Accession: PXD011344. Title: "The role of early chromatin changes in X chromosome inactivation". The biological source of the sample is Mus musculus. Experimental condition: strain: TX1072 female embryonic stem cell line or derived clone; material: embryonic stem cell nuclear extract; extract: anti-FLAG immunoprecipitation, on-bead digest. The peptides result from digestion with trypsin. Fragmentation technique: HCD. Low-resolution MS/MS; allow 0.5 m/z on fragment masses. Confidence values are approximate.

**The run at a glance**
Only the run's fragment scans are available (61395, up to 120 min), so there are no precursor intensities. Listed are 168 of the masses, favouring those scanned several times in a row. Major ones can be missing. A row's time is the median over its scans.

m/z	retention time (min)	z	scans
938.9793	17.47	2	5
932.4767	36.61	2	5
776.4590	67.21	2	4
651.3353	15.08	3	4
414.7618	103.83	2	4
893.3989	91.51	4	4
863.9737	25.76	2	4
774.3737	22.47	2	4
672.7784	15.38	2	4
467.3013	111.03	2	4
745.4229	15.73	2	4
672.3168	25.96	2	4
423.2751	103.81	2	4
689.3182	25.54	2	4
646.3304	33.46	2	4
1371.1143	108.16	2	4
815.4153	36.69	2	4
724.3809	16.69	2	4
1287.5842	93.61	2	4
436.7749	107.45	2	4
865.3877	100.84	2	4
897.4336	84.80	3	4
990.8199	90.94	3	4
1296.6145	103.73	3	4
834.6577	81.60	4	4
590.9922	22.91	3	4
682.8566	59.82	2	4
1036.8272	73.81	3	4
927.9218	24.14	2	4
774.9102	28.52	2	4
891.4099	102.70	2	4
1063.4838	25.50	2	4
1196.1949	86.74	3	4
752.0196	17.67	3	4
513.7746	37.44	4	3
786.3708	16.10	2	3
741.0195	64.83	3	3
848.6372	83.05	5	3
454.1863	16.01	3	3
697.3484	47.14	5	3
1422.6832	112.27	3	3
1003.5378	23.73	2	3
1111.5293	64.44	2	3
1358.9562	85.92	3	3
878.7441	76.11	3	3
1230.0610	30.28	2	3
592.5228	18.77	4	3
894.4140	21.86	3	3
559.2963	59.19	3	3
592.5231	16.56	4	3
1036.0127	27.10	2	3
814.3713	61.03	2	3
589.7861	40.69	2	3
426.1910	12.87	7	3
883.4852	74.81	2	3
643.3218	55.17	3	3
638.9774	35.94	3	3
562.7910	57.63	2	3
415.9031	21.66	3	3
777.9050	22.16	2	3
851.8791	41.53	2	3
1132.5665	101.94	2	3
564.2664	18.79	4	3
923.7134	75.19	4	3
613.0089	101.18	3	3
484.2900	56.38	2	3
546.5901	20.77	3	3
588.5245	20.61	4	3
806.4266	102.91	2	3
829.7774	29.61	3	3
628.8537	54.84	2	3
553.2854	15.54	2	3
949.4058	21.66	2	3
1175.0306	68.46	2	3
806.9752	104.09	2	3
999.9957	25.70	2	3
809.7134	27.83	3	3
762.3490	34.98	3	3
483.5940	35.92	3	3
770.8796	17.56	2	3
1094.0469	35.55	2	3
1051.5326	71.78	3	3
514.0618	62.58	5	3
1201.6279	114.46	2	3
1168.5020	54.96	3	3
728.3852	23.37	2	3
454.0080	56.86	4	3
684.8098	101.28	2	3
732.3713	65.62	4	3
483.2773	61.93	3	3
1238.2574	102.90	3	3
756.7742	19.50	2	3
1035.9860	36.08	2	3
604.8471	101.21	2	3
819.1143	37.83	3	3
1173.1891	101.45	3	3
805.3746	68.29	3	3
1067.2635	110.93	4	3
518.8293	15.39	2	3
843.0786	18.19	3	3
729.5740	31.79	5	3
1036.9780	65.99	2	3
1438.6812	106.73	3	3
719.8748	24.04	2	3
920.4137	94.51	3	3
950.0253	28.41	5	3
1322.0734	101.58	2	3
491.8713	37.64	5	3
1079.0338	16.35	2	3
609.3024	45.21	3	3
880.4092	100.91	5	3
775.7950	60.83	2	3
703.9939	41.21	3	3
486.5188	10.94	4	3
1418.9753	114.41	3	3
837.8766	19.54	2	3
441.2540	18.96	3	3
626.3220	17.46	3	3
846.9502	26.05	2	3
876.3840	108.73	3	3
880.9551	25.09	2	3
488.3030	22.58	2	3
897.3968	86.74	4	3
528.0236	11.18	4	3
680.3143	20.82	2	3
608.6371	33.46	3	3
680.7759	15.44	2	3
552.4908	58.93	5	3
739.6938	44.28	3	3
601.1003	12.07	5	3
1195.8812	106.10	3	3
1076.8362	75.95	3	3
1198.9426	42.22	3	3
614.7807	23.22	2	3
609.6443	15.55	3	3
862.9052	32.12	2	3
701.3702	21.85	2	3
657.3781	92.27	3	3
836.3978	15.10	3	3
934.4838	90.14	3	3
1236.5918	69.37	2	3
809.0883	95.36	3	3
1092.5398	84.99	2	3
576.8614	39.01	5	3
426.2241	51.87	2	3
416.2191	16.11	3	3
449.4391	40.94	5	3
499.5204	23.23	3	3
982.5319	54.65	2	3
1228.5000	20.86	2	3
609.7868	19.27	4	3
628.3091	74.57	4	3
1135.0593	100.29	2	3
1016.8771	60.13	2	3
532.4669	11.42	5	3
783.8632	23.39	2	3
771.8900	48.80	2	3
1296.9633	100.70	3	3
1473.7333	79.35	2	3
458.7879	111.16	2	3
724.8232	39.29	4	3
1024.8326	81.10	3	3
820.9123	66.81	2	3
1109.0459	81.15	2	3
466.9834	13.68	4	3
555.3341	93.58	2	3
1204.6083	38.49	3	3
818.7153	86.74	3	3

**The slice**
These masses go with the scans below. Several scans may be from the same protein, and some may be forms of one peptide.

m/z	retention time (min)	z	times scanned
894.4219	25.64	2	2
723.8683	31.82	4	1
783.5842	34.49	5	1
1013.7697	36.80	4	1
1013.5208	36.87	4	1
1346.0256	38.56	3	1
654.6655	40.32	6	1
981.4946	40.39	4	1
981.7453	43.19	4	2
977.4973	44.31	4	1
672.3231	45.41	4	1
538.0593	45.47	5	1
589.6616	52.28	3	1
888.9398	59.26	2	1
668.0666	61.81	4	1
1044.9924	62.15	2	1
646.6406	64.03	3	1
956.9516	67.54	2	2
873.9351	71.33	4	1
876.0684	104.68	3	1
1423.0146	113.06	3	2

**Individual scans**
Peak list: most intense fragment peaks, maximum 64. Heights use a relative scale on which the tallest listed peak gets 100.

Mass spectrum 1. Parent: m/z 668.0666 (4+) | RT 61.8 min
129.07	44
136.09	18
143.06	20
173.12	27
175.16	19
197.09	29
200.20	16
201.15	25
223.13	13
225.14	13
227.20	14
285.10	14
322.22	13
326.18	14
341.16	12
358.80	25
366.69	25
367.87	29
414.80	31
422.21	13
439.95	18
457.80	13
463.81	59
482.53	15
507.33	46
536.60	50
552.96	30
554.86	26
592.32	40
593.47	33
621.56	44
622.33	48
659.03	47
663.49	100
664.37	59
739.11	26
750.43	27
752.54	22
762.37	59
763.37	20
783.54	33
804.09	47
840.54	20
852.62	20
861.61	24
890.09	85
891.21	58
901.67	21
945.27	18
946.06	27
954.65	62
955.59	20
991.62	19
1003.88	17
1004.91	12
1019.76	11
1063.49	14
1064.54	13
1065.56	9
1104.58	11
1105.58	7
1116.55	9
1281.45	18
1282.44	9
Match: [Gln->pyro-Glu]-QLTEHAVEGDCDFHILKQDGQFR
P(correct): 0.99
Other candidates: none found
From: Alpha-2-HS-glycoprotein (Ahsg, P29699)
Fragment annotation: 175.16 -> y1 | 197.09 -> a2 | 225.14 -> b2 | 322.22 -> y2 | 326.18 -> b3 | 439.95 -> y7^2 | 463.81 -> y11^3 | 507.33 -> y4 | 536.60 -> y13^3 | 552.96 -> y9^2 | 592.32 -> b5 | 621.56 -> y10^2 | 622.33 -> y5 | 739.11 -> y19^3 | 750.43 -> y6 | 752.54 -> y12^2 | 762.37 -> b7 | 763.37 -> b7 iso1 | 783.54 -> b14^2 | 804.09 -> y13^2 | 852.62 -> y14-H2O^2 | 861.61 -> y14^2 | 890.09 -> y15^2 | 954.65 -> y16^2 | 991.62 -> y8 | 1003.88 -> y17^2 | 1063.49 -> b10 | 1104.58 -> y9 | 1105.58 -> y9 iso1 | 1281.45 -> b12 | 1282.44 -> b12 iso1

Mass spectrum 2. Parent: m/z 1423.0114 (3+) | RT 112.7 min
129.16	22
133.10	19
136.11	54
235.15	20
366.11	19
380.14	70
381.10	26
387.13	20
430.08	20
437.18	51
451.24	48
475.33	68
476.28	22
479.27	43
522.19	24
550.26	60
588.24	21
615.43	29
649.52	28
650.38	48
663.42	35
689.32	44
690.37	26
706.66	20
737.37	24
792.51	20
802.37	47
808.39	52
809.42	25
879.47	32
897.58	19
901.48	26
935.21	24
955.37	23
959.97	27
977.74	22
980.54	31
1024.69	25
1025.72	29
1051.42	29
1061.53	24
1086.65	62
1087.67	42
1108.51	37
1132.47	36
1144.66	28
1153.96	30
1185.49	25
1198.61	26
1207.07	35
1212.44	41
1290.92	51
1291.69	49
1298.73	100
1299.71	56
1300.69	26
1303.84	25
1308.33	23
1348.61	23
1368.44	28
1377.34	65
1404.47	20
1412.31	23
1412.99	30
Match: LCYVALDFENEM[Oxidation]ATAASSSSLEKSYELPDGQVITIGNER
P(correct): 0.90
Other candidates: none found
From: Actin, alpha skeletal muscle (Acta1, P68134) (or a close relative)
Fragment annotation: 136.11 -> imm(Y) | 380.14 -> b3 | 451.24 -> y8^2 or a4 | 475.33 -> y4 | 476.28 -> y4 iso1 | 479.27 -> b4 | 550.26 -> b5 | 588.24 -> y5 | 649.52 -> b11^2 | 663.42 -> b6 | 689.32 -> y6 | 690.37 -> y6 iso1 | 706.66 -> y13^2 | 802.37 -> y7 | 808.39 -> y22^3 | 901.48 -> y8 | 959.97 -> y17^2 | 1024.69 -> y18^2 | 1086.65 -> y10 | 1087.67 -> y10 iso1 | 1290.92 -> y24^2 | 1298.73 -> y12 | 1299.71 -> y12 iso1 | 1412.31 -> y27^2

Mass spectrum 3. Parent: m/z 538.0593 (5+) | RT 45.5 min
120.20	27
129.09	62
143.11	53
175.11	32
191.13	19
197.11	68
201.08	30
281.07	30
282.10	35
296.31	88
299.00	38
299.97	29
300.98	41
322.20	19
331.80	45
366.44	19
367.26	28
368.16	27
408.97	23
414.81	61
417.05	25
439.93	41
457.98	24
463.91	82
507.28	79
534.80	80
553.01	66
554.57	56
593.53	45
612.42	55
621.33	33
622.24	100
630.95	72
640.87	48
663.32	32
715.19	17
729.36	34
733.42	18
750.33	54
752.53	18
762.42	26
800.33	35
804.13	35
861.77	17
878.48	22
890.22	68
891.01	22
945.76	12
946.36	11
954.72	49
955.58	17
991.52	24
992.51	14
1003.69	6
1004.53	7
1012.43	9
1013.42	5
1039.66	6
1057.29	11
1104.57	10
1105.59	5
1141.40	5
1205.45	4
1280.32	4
Against scan 1, this peptide measures about 17.02 Da heavier. Shared peaks include that scan's y9^2, y10^2, y11^3, y12^2, y13^2, y14^2, y15^2 and y16^2.
Match: QLTEHAVEGDCDFHILKQDGQFR
P(correct): 0.99
Other candidates: none found
From: Alpha-2-HS-glycoprotein (Ahsg, P29699)
Fragment annotation: 120.20 -> imm(F) | 175.11 -> y1 | 322.20 -> y2 | 439.93 -> y7^2 | 463.91 -> y11^3 | 507.28 -> y4 | 534.80 -> prec-H2O^5 | 553.01 -> y9^2 | 621.33 -> y10^2 | 622.24 -> y5 | 750.33 -> y6 | 752.53 -> y12^2 | 762.42 -> b7-NH3 | 804.13 -> y13^2 | 861.77 -> y14^2 | 878.48 -> y7 | 890.22 -> y15^2 | 954.72 -> y16^2 | 991.52 -> y8 | 992.51 -> y8 iso1 | 1039.66 -> y18^2 | 1104.57 -> y9 | 1105.59 -> y9 iso1

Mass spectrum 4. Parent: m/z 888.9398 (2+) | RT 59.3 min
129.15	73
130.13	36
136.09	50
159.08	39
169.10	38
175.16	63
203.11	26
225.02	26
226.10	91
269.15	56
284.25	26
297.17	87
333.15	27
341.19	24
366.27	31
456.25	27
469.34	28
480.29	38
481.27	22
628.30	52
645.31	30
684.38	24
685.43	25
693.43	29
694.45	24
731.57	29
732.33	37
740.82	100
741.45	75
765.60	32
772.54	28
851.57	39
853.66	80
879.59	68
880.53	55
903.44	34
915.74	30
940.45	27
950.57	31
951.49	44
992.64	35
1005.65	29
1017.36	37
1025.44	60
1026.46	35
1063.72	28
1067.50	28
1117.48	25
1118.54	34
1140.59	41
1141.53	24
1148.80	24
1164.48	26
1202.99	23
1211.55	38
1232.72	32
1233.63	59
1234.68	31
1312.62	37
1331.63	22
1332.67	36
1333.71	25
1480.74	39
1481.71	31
Match: APGAPATADGFQNVFTGR
P(correct): 0.99
Other candidates: none found
From: Formin-2 (Fmn2, Q9JL04)
Fragment annotation: 169.10 -> b2 | 175.16 -> y1 | 226.10 -> b3 | 269.15 -> a4 | 297.17 -> b4 | 333.15 -> y3 | 366.27 -> a5 | 480.29 -> y4 | 693.43 -> y6 | 740.82 -> y14^2 | 853.66 -> y17^2 | 879.59 -> prec-H2O^2 | 1025.44 -> y9 | 1026.46 -> y9 iso1 | 1067.50 -> b12-NH3 | 1140.59 -> y10 | 1141.53 -> y10 iso1 | 1211.55 -> y11 | 1312.62 -> y12 | 1480.74 -> y14 | 1481.71 -> y14 iso1

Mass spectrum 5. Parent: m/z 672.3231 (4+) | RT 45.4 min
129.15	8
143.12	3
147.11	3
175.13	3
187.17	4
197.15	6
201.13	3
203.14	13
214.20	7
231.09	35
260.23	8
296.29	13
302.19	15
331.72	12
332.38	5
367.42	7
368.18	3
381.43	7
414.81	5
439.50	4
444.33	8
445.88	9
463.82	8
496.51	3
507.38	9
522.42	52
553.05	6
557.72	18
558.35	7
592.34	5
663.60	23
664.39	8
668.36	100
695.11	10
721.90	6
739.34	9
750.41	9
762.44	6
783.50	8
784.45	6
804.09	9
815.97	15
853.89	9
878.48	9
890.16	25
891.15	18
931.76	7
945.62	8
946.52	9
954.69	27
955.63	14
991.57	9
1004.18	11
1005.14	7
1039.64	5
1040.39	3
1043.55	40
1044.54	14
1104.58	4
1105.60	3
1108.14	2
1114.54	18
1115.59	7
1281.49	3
The same neutral mass as scan 3, in a different charge state and at about the same time. The peaks in common include scan 3's y8, y9, y9^2, y11^3, y13^2, y15^2, y16^2 and y18^2.
Match: QLTEHAVEGDCDFHILKQDGQFR
P(correct): 0.99
Other candidates: none found
From: Alpha-2-HS-glycoprotein (Ahsg, P29699)
Fragment annotation: 175.13 -> y1 | 214.20 -> a2 | 463.82 -> y11^3 | 507.38 -> y4 | 522.42 -> b14-H2O^3 | 553.05 -> y9^2 | 695.11 -> y11^2 | 739.34 -> y19^3 | 750.41 -> y6 | 762.44 -> b7-NH3 | 804.09 -> y13^2 | 815.97 -> y21^3 | 878.48 -> y7 | 890.16 -> y15^2 | 945.62 -> y16-H2O^2 | 954.69 -> y16^2 | 991.57 -> y8 | 1004.18 -> y17^2 | 1039.64 -> y18^2 | 1104.58 -> y9 | 1105.60 -> y9 iso1 | 1281.49 -> b12-NH3

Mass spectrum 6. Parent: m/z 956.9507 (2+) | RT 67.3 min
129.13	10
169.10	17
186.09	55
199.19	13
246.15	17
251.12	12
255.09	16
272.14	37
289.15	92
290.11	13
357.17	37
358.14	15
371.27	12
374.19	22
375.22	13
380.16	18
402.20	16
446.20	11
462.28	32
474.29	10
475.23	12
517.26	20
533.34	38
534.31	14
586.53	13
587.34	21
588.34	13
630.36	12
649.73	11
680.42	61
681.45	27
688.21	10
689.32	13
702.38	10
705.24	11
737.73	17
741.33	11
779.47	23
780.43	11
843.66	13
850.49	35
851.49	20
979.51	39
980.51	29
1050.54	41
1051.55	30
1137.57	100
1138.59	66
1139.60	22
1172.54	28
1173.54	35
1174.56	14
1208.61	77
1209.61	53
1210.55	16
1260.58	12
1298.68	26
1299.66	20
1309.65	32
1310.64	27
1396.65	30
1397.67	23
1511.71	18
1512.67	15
Match: ANCIDSTASAEAVFASEVK
P(correct): 0.99
Other candidates: none found
From: rRNA 2'-O-methyltransferase fibrillarin (Fbl, P35550)
Fragment annotation: 129.13 -> y1-H2O | 169.10 -> b2-NH3 | 186.09 -> b2 | 246.15 -> y2 | 272.14 -> b3-NH3 | 289.15 -> b3 | 357.17 -> y3-H2O | 374.19 -> a4 | 375.22 -> y3 | 402.20 -> b4 | 462.28 -> y4 | 517.26 -> b5 | 533.34 -> y5 | 534.31 -> y5 iso1 | 587.34 -> b6-NH3 | 680.42 -> y6 | 681.45 -> y6 iso1 | 688.21 -> b7-NH3 | 705.24 -> b7 | 779.47 -> y7 | 780.43 -> y7 iso1 | 850.49 -> y8 | 851.49 -> y8 iso1 | 979.51 -> y9 | 980.51 -> y9 iso1 | 1050.54 -> y10 | 1051.55 -> y10 iso1 | 1137.57 -> y11 | 1138.59 -> y11 iso1 | 1208.61 -> y12 | 1209.61 -> y12 iso1 | 1309.65 -> y13 | 1310.64 -> y13 iso1 | 1396.65 -> y14 | 1397.67 -> y14 iso1 | 1511.71 -> y15 | 1512.67 -> y15 iso1

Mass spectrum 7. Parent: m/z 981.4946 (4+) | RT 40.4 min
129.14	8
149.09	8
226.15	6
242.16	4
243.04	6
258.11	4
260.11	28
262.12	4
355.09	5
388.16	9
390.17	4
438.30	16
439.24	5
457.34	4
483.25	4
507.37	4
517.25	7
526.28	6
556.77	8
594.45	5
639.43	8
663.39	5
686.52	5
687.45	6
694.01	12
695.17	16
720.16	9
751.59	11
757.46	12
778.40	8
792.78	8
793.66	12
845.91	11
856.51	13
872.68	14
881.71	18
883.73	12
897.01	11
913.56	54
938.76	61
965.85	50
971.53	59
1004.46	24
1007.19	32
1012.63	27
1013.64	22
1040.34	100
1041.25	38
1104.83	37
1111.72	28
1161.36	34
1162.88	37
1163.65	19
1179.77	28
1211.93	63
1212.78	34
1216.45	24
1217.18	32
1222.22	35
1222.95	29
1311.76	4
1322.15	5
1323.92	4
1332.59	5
Match: MQQENM[Oxidation]KPQEQLTLEPYERDHAVVVGVYRPPPK
P(correct): 0.99
Other candidates: none found
From: rRNA 2'-O-methyltransferase fibrillarin (Fbl, P35550)
Fragment annotation: 129.14 -> y1-H2O | 226.15 -> y2-H2O | 242.16 -> b2-H2O | 243.04 -> b2-NH3 | 260.11 -> b2 | 388.16 -> b3 | 438.30 -> y4 | 439.24 -> y4 iso1 | 457.34 -> y8^2 | 517.25 -> b4 | 594.45 -> y5 | 694.01 -> y18^3 | 695.17 -> b11^2 | 751.59 -> b12^2 | 757.46 -> y6 | 778.40 -> b6 | 845.91 -> y22^3 or y15^2 | 856.51 -> y7 | 881.71 -> b21^3 | 913.56 -> y8 | 971.53 -> b16^2 | 1004.46 -> b25^3 | 1012.63 -> y9 | 1013.64 -> y9 iso1 | 1040.34 -> y18^2 | 1104.83 -> y19^2 | 1111.72 -> y10 | 1161.36 -> y20^2 | 1162.88 -> b29^3 | 1211.93 -> y21^2 | 1222.22 -> y31^3 | 1332.59 -> y23^2

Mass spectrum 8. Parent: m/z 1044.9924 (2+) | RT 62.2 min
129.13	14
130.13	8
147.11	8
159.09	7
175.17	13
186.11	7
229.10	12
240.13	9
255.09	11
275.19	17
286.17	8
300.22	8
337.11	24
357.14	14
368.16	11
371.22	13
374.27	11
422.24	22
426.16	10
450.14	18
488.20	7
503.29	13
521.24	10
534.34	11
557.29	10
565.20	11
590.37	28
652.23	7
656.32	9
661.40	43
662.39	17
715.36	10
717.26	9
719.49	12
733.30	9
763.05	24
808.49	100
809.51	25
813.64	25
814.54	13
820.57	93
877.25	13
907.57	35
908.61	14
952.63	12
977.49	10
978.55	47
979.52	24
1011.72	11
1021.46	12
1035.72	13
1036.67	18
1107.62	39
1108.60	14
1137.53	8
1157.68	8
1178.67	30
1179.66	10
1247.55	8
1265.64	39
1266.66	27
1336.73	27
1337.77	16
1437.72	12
Match: ANC[Trioxidation]IDSTASAEAVFASEVKK
P(correct): 0.90
Other candidates: none found
From: rRNA 2'-O-methyltransferase fibrillarin (Fbl, P35550)
Fragment annotation: 129.13 -> y1-H2O | 147.11 -> y1 | 186.11 -> b2 | 275.19 -> y2 | 337.11 -> b3 | 374.27 -> y3 | 422.24 -> a4 | 450.14 -> b4 | 503.29 -> y4 | 565.20 -> b5 | 590.37 -> y5 | 652.23 -> b6 | 661.40 -> y6 | 662.39 -> y6 iso1 | 719.49 -> y14^2 | 763.05 -> y15^2 | 808.49 -> y7 | 809.51 -> y7 iso1 | 820.57 -> y16^2 | 877.25 -> y17^2 | 907.57 -> y8 | 908.61 -> y8 iso1 | 952.63 -> y18^2 | 978.55 -> y9 | 979.52 -> y9 iso1 | 1107.62 -> y10 | 1108.60 -> y10 iso1 | 1178.67 -> y11 | 1179.66 -> y11 iso1 | 1247.55 -> y12-H2O | 1265.64 -> y12 | 1266.66 -> y12 iso1 | 1336.73 -> y13 | 1337.77 -> y13 iso1 | 1437.72 -> y14

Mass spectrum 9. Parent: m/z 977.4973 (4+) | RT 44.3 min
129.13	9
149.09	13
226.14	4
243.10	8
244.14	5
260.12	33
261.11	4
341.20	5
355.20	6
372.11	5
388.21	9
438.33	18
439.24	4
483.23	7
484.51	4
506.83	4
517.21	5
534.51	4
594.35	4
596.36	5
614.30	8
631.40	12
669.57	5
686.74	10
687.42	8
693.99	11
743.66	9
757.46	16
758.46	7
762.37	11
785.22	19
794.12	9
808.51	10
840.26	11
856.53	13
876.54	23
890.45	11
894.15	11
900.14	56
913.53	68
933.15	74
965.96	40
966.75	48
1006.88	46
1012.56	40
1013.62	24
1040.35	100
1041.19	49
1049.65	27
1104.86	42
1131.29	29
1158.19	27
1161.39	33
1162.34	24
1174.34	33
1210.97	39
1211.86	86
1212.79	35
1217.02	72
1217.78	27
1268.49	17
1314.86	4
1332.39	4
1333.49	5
Against scan 7, the neutral mass is about 15.99 Da lighter. Shared peaks include scan 7's y8, y9, y18^2, y18^3, y19^2, y20^2, y21^2 and y23^2. Moved by the same mass, divided by the ion's charge: that scan's b6 to 762.37, b11^2 to 686.74, b12^2 to 743.66, y31^3 to 1217.02.
Match: MQQENMKPQEQLTLEPYERDHAVVVGVYRPPPK
P(correct): 0.99
Other candidates: none found
From: rRNA 2'-O-methyltransferase fibrillarin (Fbl, P35550)
Fragment annotation: 129.13 -> y1-H2O | 226.14 -> y2-H2O | 243.10 -> b2-NH3 | 260.12 -> b2 | 341.20 -> y3 | 388.21 -> b3 | 438.33 -> y4 | 439.24 -> y4 iso1 | 506.83 -> y9^2 | 517.21 -> b4 | 594.35 -> y5 | 614.30 -> b5-NH3 | 631.40 -> b5 | 686.74 -> b11^2 | 693.99 -> y18^3 | 743.66 -> b12^2 | 757.46 -> y6 | 758.46 -> y6 iso1 | 762.37 -> b6 | 794.12 -> b13^2 | 808.51 -> y21^3 | 856.53 -> y7 | 890.45 -> b7 | 900.14 -> b22^3 | 913.53 -> y8 | 933.15 -> b23^3 | 965.96 -> b24^3 | 1006.88 -> y26^3 | 1012.56 -> y9 | 1013.62 -> y9 iso1 | 1040.35 -> y18^2 | 1049.65 -> y27^3 | 1104.86 -> y19^2 | 1131.29 -> y29^3 | 1161.39 -> y20^2 | 1174.34 -> y30^3 | 1211.86 -> y21^2 | 1217.02 -> y31^3 | 1268.49 -> y22^2 | 1332.39 -> y23^2

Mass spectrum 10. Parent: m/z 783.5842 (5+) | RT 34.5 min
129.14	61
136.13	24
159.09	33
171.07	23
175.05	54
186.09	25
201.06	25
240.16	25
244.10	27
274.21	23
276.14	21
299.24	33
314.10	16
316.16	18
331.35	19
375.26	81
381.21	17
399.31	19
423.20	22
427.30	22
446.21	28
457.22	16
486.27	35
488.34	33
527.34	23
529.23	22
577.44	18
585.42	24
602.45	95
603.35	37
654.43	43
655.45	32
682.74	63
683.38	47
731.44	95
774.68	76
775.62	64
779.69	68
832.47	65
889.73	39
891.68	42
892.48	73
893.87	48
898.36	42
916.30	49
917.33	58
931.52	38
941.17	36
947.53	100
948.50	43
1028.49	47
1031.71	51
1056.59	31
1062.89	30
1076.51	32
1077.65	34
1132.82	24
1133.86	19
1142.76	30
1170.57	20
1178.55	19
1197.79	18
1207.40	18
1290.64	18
Match: IGQQEGDAISERPKPGEKVEELSSGTDEDTENLTVR
P(correct): 0.90
Other candidates: none found
From: LINE-1 type transposase domain-containing protein 1 (L1td1, Q587J6)
Fragment annotation: 171.07 -> b2 | 175.05 -> y1 | 274.21 -> y2 | 299.24 -> b3 | 375.26 -> y3 | 399.31 -> a4 | 427.30 -> b4 | 488.34 -> y4 | 585.42 -> y5-NH3 or a6 | 602.45 -> y5 | 603.35 -> y5 iso1 | 731.44 -> y6 | 832.47 -> y7 | 947.53 -> y8 | 948.50 -> y8 iso1 | 1028.49 -> b29^3 | 1062.89 -> y29^3 | 1076.51 -> y9

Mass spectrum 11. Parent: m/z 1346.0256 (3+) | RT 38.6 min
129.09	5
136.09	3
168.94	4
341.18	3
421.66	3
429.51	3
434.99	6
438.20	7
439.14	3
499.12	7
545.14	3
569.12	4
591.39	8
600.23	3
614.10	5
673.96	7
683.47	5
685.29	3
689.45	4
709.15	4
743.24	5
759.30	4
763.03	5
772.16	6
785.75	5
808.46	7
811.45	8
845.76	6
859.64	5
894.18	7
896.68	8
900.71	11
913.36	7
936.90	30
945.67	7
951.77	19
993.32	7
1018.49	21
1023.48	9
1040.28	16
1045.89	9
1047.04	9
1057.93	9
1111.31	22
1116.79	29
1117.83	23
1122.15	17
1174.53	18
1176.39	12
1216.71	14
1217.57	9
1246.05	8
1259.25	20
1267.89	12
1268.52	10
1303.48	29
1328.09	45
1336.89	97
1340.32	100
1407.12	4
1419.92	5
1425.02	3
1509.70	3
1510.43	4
Match: KMQQENMKPQEQLTLEPYERDHAVVVGVYRPPPK as its M+1 isotope
P(correct): 0.85
Other candidates: other (prob. 0.15)
From: rRNA 2'-O-methyltransferase fibrillarin (Fbl, P35550)
Fragment annotation: 129.09 -> y1-H2O | 136.09 -> imm(Y) | 341.18 -> y3 | 438.20 -> y4 | 759.30 -> b6 | 1018.49 -> b8 | 1040.28 -> y18^2 | 1216.71 -> y31^3 | 1268.52 -> y22^2

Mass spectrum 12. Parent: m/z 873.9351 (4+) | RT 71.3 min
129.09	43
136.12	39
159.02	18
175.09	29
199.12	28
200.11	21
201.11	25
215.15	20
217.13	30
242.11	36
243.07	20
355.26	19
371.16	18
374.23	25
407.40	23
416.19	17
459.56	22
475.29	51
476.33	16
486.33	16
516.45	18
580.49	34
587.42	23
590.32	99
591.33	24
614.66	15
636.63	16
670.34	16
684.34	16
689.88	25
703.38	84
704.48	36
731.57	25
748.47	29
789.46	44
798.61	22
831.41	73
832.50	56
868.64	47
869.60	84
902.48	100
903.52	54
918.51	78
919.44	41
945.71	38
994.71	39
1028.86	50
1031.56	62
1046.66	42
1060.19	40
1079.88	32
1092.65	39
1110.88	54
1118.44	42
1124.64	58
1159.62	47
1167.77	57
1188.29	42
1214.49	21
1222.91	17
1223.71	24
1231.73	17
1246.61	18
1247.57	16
Match: LEKDVYAVLQLEAEEKEMQQSEAQIDTAQR
P(correct): 0.99
Other candidates: none found
From: Probable ATP-dependent RNA helicase DDX27 (Ddx27, Q921N6)
Fragment annotation: 136.12 -> imm(Y) | 175.09 -> y1 | 215.15 -> a2 | 371.16 -> b3 | 374.23 -> y3 | 416.19 -> y7^2 | 475.29 -> y4 | 476.33 -> y4 iso1 | 486.33 -> b4 | 516.45 -> b9^2 or y9^2 | 580.49 -> b10^2 | 590.32 -> y5 | 591.33 -> y5 iso1 | 703.38 -> y6 | 704.48 -> y6 iso1 | 748.47 -> b6 | 831.41 -> y7 | 869.60 -> prec-H2O^4 | 902.48 -> y8 | 903.52 -> y8 iso1 | 918.51 -> b8 | 919.44 -> b8 iso1 | 994.71 -> b17^2 | 1031.56 -> y9 or b9 | 1046.66 -> y18^2 | 1060.19 -> b18^2 | 1110.88 -> y19^2 | 1118.44 -> y10 | 1159.62 -> b10 | 1167.77 -> y20^2 | 1188.29 -> b20^2 | 1231.73 -> y21^2 or b21^2 | 1246.61 -> y11 | 1247.57 -> y11 iso1

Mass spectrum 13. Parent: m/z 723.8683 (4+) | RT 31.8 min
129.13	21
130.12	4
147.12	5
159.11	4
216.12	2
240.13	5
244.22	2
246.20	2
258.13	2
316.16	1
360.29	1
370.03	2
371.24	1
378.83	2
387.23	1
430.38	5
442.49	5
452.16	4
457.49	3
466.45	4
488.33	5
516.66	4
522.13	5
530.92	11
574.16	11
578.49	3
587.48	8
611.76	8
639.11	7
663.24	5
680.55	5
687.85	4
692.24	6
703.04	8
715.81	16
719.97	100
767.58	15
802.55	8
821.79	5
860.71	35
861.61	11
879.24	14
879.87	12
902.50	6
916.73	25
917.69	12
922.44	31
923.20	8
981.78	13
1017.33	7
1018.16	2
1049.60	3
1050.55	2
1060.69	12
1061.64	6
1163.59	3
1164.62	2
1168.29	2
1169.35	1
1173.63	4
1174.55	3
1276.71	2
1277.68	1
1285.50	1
Match: no reliable match

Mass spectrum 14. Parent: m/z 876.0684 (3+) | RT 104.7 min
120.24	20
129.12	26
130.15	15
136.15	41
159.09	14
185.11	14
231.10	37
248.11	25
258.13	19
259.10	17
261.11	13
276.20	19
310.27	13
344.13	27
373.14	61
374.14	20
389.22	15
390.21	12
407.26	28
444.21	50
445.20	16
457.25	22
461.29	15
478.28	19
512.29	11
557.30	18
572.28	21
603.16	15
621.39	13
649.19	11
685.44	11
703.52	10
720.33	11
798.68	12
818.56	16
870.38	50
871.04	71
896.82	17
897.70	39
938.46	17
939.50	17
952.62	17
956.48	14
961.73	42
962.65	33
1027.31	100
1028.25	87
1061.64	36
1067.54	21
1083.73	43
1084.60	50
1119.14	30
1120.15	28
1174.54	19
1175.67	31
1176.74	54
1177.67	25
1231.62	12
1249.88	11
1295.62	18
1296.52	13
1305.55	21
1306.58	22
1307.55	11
Match: QFNALMEMQEVMFAEMRETYK
P(correct): 0.99
Other candidates: none found
From: LINE-1 type transposase domain-containing protein 1 (L1td1, Q587J6)
Fragment annotation: 120.24 -> imm(F) | 129.12 -> y1-H2O | 136.15 -> imm(Y) | 248.11 -> a2 | 258.13 -> b2-H2O | 276.20 -> b2 | 310.27 -> y2 | 373.14 -> b3-NH3 | 374.14 -> b3-NH3 iso1 | 444.21 -> b4-NH3 | 445.20 -> b4-NH3 iso1 | 461.29 -> b4 | 512.29 -> y12^3 | 557.30 -> b5-NH3 | 870.38 -> prec-H2O^3 | 896.82 -> y14^2 | 938.46 -> y7-H2O | 952.62 -> y15-H2O^2 | 956.48 -> y7 | 961.73 -> y15^2 | 1027.31 -> y8 or y16^2 | 1083.73 -> y17^2 | 1119.14 -> y18^2 | 1174.54 -> y9 | 1231.62 -> b20-H2O^2 | 1249.88 -> y20^2 | 1305.55 -> y10

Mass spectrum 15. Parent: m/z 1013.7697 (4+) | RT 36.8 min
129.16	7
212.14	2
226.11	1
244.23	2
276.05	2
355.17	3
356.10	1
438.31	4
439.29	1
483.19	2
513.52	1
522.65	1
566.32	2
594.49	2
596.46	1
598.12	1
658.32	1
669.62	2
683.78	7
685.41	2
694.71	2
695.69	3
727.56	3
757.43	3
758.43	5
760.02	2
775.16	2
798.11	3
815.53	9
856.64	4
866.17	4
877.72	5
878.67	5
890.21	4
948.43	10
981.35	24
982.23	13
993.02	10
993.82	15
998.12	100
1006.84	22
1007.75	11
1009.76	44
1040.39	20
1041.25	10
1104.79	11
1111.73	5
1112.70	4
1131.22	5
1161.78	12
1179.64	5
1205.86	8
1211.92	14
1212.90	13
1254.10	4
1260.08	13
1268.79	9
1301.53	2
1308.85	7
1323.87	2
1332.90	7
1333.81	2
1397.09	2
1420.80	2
Match: KM[Oxidation]QQENMKPQEQLTLEPYERDHAVVVGVYRPPPK as its M+1 isotope
P(correct): 0.75
Other candidates: KM[Oxidation]QQENMKPQEQLTLEPYER[Deamidated]DHAVVVGVYRPPPK (prob. 0.10); other (prob. 0.15)
From: rRNA 2'-O-methyltransferase fibrillarin (Fbl, P35550)
Fragment annotation, assuming the first: 129.16 -> y1-H2O | 244.23 -> y2 | 438.31 -> y4 | 439.29 -> y4 iso1 | 757.43 -> y6 | 775.16 -> b6 | 815.53 -> b13^2 | 856.64 -> y7 | 866.17 -> b14^2 | 1006.84 -> y26^3 | 1040.39 -> y18^2 | 1104.79 -> y19^2 | 1111.73 -> y10 | 1112.70 -> y10 iso1 | 1211.92 -> y21^2 | 1260.08 -> b20^2 | 1397.09 -> y24^2

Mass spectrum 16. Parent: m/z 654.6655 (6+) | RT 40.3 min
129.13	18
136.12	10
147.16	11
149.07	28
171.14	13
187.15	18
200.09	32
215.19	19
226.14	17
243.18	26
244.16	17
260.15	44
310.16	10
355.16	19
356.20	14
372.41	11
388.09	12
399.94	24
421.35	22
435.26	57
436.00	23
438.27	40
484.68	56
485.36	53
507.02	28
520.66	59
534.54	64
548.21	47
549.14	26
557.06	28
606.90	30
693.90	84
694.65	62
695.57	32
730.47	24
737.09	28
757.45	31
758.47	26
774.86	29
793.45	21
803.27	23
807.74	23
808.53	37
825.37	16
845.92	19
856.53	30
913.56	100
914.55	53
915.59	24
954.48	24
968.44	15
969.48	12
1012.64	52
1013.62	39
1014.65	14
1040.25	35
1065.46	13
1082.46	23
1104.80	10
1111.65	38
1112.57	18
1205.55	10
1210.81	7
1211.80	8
The same neutral mass as scan 7, at another charge and at about the same time. Shared peaks include that scan's y7, y8, y9, y10, y18^2, y18^3, y19^2 and y21^2.
Match: MQQENM[Oxidation]KPQEQLTLEPYERDHAVVVGVYRPPPK
P(correct): 0.98
Other candidates: none found
From: rRNA 2'-O-methyltransferase fibrillarin (Fbl, P35550)
Fragment annotation: 129.13 -> y1-H2O | 136.12 -> imm(Y) | 147.16 -> y1 | 171.14 -> y3^2 | 226.14 -> y2-H2O | 243.18 -> b2-NH3 | 244.16 -> y2 | 260.15 -> b2 | 388.09 -> b3 | 438.27 -> y4 | 507.02 -> y9^2 | 693.90 -> y18^3 | 737.09 -> y19^3 | 757.45 -> y6 | 845.92 -> y22^3 or y15^2 | 856.53 -> y7 | 913.56 -> y8 | 914.55 -> y8 iso1 | 1012.64 -> y9 | 1013.62 -> y9 iso1 | 1040.25 -> y18^2 | 1104.80 -> y19^2 | 1111.65 -> y10 | 1112.57 -> y10 iso1 | 1210.81 -> y11 | 1211.80 -> y21^2

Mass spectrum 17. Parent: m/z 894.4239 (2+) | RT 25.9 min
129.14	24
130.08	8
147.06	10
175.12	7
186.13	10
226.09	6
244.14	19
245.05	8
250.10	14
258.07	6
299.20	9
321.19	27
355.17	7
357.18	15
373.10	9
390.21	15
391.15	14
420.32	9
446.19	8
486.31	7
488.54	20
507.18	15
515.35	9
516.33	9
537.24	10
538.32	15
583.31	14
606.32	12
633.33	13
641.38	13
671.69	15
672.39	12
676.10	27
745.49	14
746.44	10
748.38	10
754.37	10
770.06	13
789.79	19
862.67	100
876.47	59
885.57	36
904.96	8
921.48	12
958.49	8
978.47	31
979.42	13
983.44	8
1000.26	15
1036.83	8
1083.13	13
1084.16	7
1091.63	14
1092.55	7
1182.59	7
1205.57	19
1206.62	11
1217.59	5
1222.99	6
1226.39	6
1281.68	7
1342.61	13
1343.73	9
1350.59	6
Match: ANLM[Oxidation]HNLGGEEVSVACK
P(correct): 0.99
Other candidates: none found
From: Alpha-2-HS-glycoprotein (Ahsg, P29699)
Fragment annotation: 129.14 -> y1-H2O | 147.06 -> y1 | 186.13 -> b2 | 250.10 -> y2 | 299.20 -> b3 | 321.19 -> y3 | 420.32 -> y4 | 446.19 -> b4 | 507.18 -> y5 | 583.31 -> b5 | 606.32 -> y6 | 641.38 -> b12^2 | 745.49 -> y14^2 | 770.06 -> b15^2 | 885.57 -> prec-H2O^2 | 921.48 -> y9 | 978.47 -> y10 | 979.42 -> y10 iso1 | 1091.63 -> y11 | 1092.55 -> y11 iso1 | 1182.59 -> b11 | 1205.57 -> y12 | 1206.62 -> y12 iso1 | 1281.68 -> b12 | 1342.61 -> y13 | 1343.73 -> y13 iso1 | 1350.59 -> b13-H2O

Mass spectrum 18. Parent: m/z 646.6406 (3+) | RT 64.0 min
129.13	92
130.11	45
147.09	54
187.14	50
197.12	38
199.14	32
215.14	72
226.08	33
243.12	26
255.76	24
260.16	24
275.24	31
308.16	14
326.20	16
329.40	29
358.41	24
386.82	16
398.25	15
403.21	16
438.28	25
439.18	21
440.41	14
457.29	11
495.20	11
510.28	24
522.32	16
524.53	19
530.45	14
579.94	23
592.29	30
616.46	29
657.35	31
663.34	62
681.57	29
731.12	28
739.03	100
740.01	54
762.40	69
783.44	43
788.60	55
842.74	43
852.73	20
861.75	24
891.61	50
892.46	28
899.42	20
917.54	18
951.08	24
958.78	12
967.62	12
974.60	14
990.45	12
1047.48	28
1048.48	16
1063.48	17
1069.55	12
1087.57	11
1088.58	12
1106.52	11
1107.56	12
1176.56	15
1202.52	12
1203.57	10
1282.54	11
Compared with scan 1, this peptide measures about 731.34 Da lighter. Shared peaks include that scan's b3, b5, b7, b10 and b14^2. Moved by the same mass, divided by the ion's charge: that scan's y8 to 260.16 (y2 here), y9^2 to 187.14 (y3^2 here), y10^2 to 255.76 (y4^2 here), y15^2 to 524.53 (y9^2 here).
Match: [Gln->pyro-Glu]-QLTEHAVEGDCDFHILK
P(correct): 0.99
Other candidates: none found
From: Alpha-2-HS-glycoprotein (Ahsg, P29699)
Fragment annotation: 129.13 -> y1-H2O | 147.09 -> y1 | 187.14 -> y3^2 | 197.12 -> a2 | 255.76 -> y4^2 | 260.16 -> y2 | 308.16 -> b3-H2O | 326.20 -> b3 | 329.40 -> y5^2 | 438.28 -> y7^2 or b4-NH3 | 510.28 -> y4 | 524.53 -> y9^2 | 579.94 -> y10-H2O^2 | 592.29 -> b5 | 657.35 -> y5 | 663.34 -> b6 | 762.40 -> b7 | 783.44 -> b14^2 | 990.45 -> y8 | 1047.48 -> y9 | 1048.48 -> y9 iso1 | 1063.48 -> b10 | 1176.56 -> y10

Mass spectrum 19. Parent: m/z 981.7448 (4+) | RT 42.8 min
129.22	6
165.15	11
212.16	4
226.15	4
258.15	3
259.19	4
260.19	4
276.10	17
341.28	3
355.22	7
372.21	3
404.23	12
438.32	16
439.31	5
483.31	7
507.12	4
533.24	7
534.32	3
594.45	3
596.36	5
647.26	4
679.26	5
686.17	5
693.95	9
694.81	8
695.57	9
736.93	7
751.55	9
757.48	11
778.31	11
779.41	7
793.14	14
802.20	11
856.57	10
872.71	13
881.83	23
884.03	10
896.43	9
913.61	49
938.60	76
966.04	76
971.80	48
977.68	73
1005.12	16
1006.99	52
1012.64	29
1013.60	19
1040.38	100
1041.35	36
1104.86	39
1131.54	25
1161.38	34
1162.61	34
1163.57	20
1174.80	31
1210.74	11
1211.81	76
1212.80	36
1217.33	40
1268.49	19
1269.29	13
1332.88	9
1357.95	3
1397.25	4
Match: M[Oxidation]QQENMKPQEQLTLEPYERDHAVVVGVYRPPPK as its M+1 isotope
P(correct): 0.80
Other candidates: other (prob. 0.20)
From: rRNA 2'-O-methyltransferase fibrillarin (Fbl, P35550), if the peptide is right
Fragment annotation: 129.22 -> y1-H2O | 226.15 -> y2-H2O | 258.15 -> b2-H2O | 259.19 -> b2-NH3 | 276.10 -> b2 | 341.28 -> y3 | 404.23 -> b3 | 438.32 -> y4 | 439.31 -> y4 iso1 | 507.12 -> y9^2 | 533.24 -> b4 | 594.45 -> y5 | 647.26 -> b5 | 693.95 -> y18^3 | 736.93 -> y19^3 | 751.55 -> b12^2 | 757.48 -> y6 | 778.31 -> b6 | 802.20 -> b13^2 or y21-H2O^3 | 856.57 -> y7 | 881.83 -> b21^3 | 913.61 -> y8 | 971.80 -> b16^2 | 1006.99 -> y26^3 | 1012.64 -> y9 | 1013.60 -> y9 iso1 | 1040.38 -> y18^2 | 1104.86 -> y19^2 | 1131.54 -> b9 | 1161.38 -> y20^2 | 1162.61 -> b29^3 | 1210.74 -> y11 | 1211.81 -> y21^2 | 1268.49 -> y22^2

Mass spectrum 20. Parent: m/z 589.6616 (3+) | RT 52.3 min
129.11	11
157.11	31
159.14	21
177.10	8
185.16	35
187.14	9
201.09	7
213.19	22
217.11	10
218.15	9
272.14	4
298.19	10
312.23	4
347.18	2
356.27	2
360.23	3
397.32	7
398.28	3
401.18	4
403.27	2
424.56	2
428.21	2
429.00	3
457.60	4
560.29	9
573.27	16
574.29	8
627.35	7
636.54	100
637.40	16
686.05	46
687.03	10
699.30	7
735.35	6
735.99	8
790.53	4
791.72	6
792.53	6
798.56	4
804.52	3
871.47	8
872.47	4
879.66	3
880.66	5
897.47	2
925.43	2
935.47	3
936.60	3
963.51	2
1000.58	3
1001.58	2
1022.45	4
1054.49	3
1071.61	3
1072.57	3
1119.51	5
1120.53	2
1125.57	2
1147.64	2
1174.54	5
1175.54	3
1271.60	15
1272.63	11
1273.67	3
Match: ALIVVPCAEGKIPEEAK
P(correct): 0.99
Other candidates: none found
From: Isoform 2 of Splicing regulatory glutamine/lysine-rich protein 1 (Srek1, Q8BZX4-2)
Fragment annotation: 129.11 -> y1-H2O | 157.11 -> a2 | 185.16 -> b2 | 201.09 -> y2-NH3 | 218.15 -> y2 | 298.19 -> b3 | 347.18 -> y3 | 397.32 -> b4 | 560.29 -> y16-H2O^3 or y16-NH3^3 | 573.27 -> y5 | 574.29 -> y5 iso1 | 627.35 -> y12-H2O^2 | 636.54 -> y12^2 | 686.05 -> y13^2 | 735.35 -> y14^2 | 871.47 -> y8 | 872.47 -> y8 iso1 | 935.47 -> b10-H2O | 1000.58 -> y9 | 1054.49 -> y10-NH3 | 1071.61 -> y10 | 1072.57 -> y10 iso1 | 1174.54 -> y11 | 1175.54 -> y11 iso1 | 1271.60 -> y12 | 1272.63 -> y12 iso1

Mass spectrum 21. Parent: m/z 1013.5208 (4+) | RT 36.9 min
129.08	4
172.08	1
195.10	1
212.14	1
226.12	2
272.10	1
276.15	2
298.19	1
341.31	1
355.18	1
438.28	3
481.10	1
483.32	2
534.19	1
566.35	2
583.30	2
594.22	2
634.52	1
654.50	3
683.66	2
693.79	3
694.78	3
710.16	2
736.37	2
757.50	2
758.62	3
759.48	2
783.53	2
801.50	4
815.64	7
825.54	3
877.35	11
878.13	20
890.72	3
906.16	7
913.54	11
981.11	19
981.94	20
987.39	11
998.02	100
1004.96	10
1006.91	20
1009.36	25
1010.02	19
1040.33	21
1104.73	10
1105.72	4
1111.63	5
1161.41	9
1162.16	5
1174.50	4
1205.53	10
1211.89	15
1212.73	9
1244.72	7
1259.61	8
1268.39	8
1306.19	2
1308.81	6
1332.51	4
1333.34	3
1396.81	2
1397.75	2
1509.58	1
Against scan 16, this peptide measures about 128.10 Da heavier. Recurring here: scan 16's y4, y6, y8, y10, y18^2, y18^3, y19^2 and y21^2.
Match: KM[Oxidation]QQENMKPQEQLTLEPYERDHAVVVGVYRPPPK
P(correct): 0.65
Other candidates: KMQQENM[Oxidation]KPQEQLTLEPYERDHAVVVGVYRPPPK (prob. 0.35)
These differ only in where the modification sits.
From: rRNA 2'-O-methyltransferase fibrillarin (Fbl, P35550)
Fragment annotation, assuming the first: 129.08 -> y1-H2O | 226.12 -> y2-H2O | 276.15 -> b2 | 438.28 -> y4 | 594.22 -> y5 | 693.79 -> y18^3 | 694.78 -> b11^2 | 757.50 -> y6 | 815.64 -> b13^2 | 913.54 -> y8 | 981.11 -> b24^3 | 987.39 -> b16^2 | 1006.91 -> y26^3 | 1009.36 -> prec-H2O^4 | 1040.33 -> y18^2 | 1104.73 -> y19^2 | 1111.63 -> y10 | 1161.41 -> y20^2 | 1205.53 -> b30^3 | 1211.89 -> y21^2 | 1268.39 -> y22^2 | 1332.51 -> y23^2

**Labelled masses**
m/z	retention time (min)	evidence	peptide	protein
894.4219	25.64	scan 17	ANLM[Oxidation]HNLGGEEVSVACK	Ahsg
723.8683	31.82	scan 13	not assigned	-
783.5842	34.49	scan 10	IGQQEGDAISERPKPGEKVEELSSGTDEDTENLTVR	L1td1
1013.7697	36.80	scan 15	KM[Oxidation]QQENMKPQEQLTLEPYERDHAVVVGVYRPPPK as its M+1 isotope (modification uncertain)	Fbl
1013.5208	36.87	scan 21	KM[Oxidation]QQENMKPQEQLTLEPYERDHAVVVGVYRPPPK (site uncertain)	Fbl
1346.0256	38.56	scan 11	KMQQENMKPQEQLTLEPYERDHAVVVGVYRPPPK as its M+1 isotope	Fbl
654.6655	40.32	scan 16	MQQENM[Oxidation]KPQEQLTLEPYERDHAVVVGVYRPPPK	Fbl
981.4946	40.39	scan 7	MQQENM[Oxidation]KPQEQLTLEPYERDHAVVVGVYRPPPK	Fbl
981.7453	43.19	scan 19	M[Oxidation]QQENMKPQEQLTLEPYERDHAVVVGVYRPPPK as its M+1 isotope (uncertain)	Fbl, if the peptide is right
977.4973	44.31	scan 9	MQQENMKPQEQLTLEPYERDHAVVVGVYRPPPK	Fbl
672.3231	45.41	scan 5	QLTEHAVEGDCDFHILKQDGQFR	Ahsg
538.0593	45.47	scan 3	QLTEHAVEGDCDFHILKQDGQFR	Ahsg
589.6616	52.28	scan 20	ALIVVPCAEGKIPEEAK	Srek1
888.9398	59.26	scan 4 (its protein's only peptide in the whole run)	APGAPATADGFQNVFTGR	Fmn2 (rests on one peptide)
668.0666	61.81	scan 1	[Gln->pyro-Glu]-QLTEHAVEGDCDFHILKQDGQFR	Ahsg
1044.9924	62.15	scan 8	ANC[Trioxidation]IDSTASAEAVFASEVKK	Fbl
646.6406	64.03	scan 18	[Gln->pyro-Glu]-QLTEHAVEGDCDFHILK	Ahsg
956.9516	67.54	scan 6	ANCIDSTASAEAVFASEVK	Fbl
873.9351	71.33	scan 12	LEKDVYAVLQLEAEEKEMQQSEAQIDTAQR	Ddx27
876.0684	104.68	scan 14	QFNALMEMQEVMFAEMRETYK	L1td1
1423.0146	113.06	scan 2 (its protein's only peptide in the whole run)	LCYVALDFENEM[Oxidation]ATAASSSSLEKSYELPDGQVITIGNER	Acta1 (or a close relative) (rests on one peptide)

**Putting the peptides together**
- Scans 1, 3, 5, 17 and 18: 3 peptides of Alpha-2-HS-glycoprotein (Ahsg, P29699). These scans cover residues 104-126 and 232-248 of its 345 residues.
- Scans 6, 7, 8, 9, 11, 15, 16 and 21: 4 peptides of rRNA 2'-O-methyltransferase fibrillarin (Fbl, P35550). These scans cover residues 272-324 of its 327 residues. Scan 19 may belong here too.
- Scans 10 and 14: 2 peptides of LINE-1 type transposase domain-containing protein 1 (L1td1, Q587J6). These scans cover residues 45-65 and 87-122 of its 782 residues.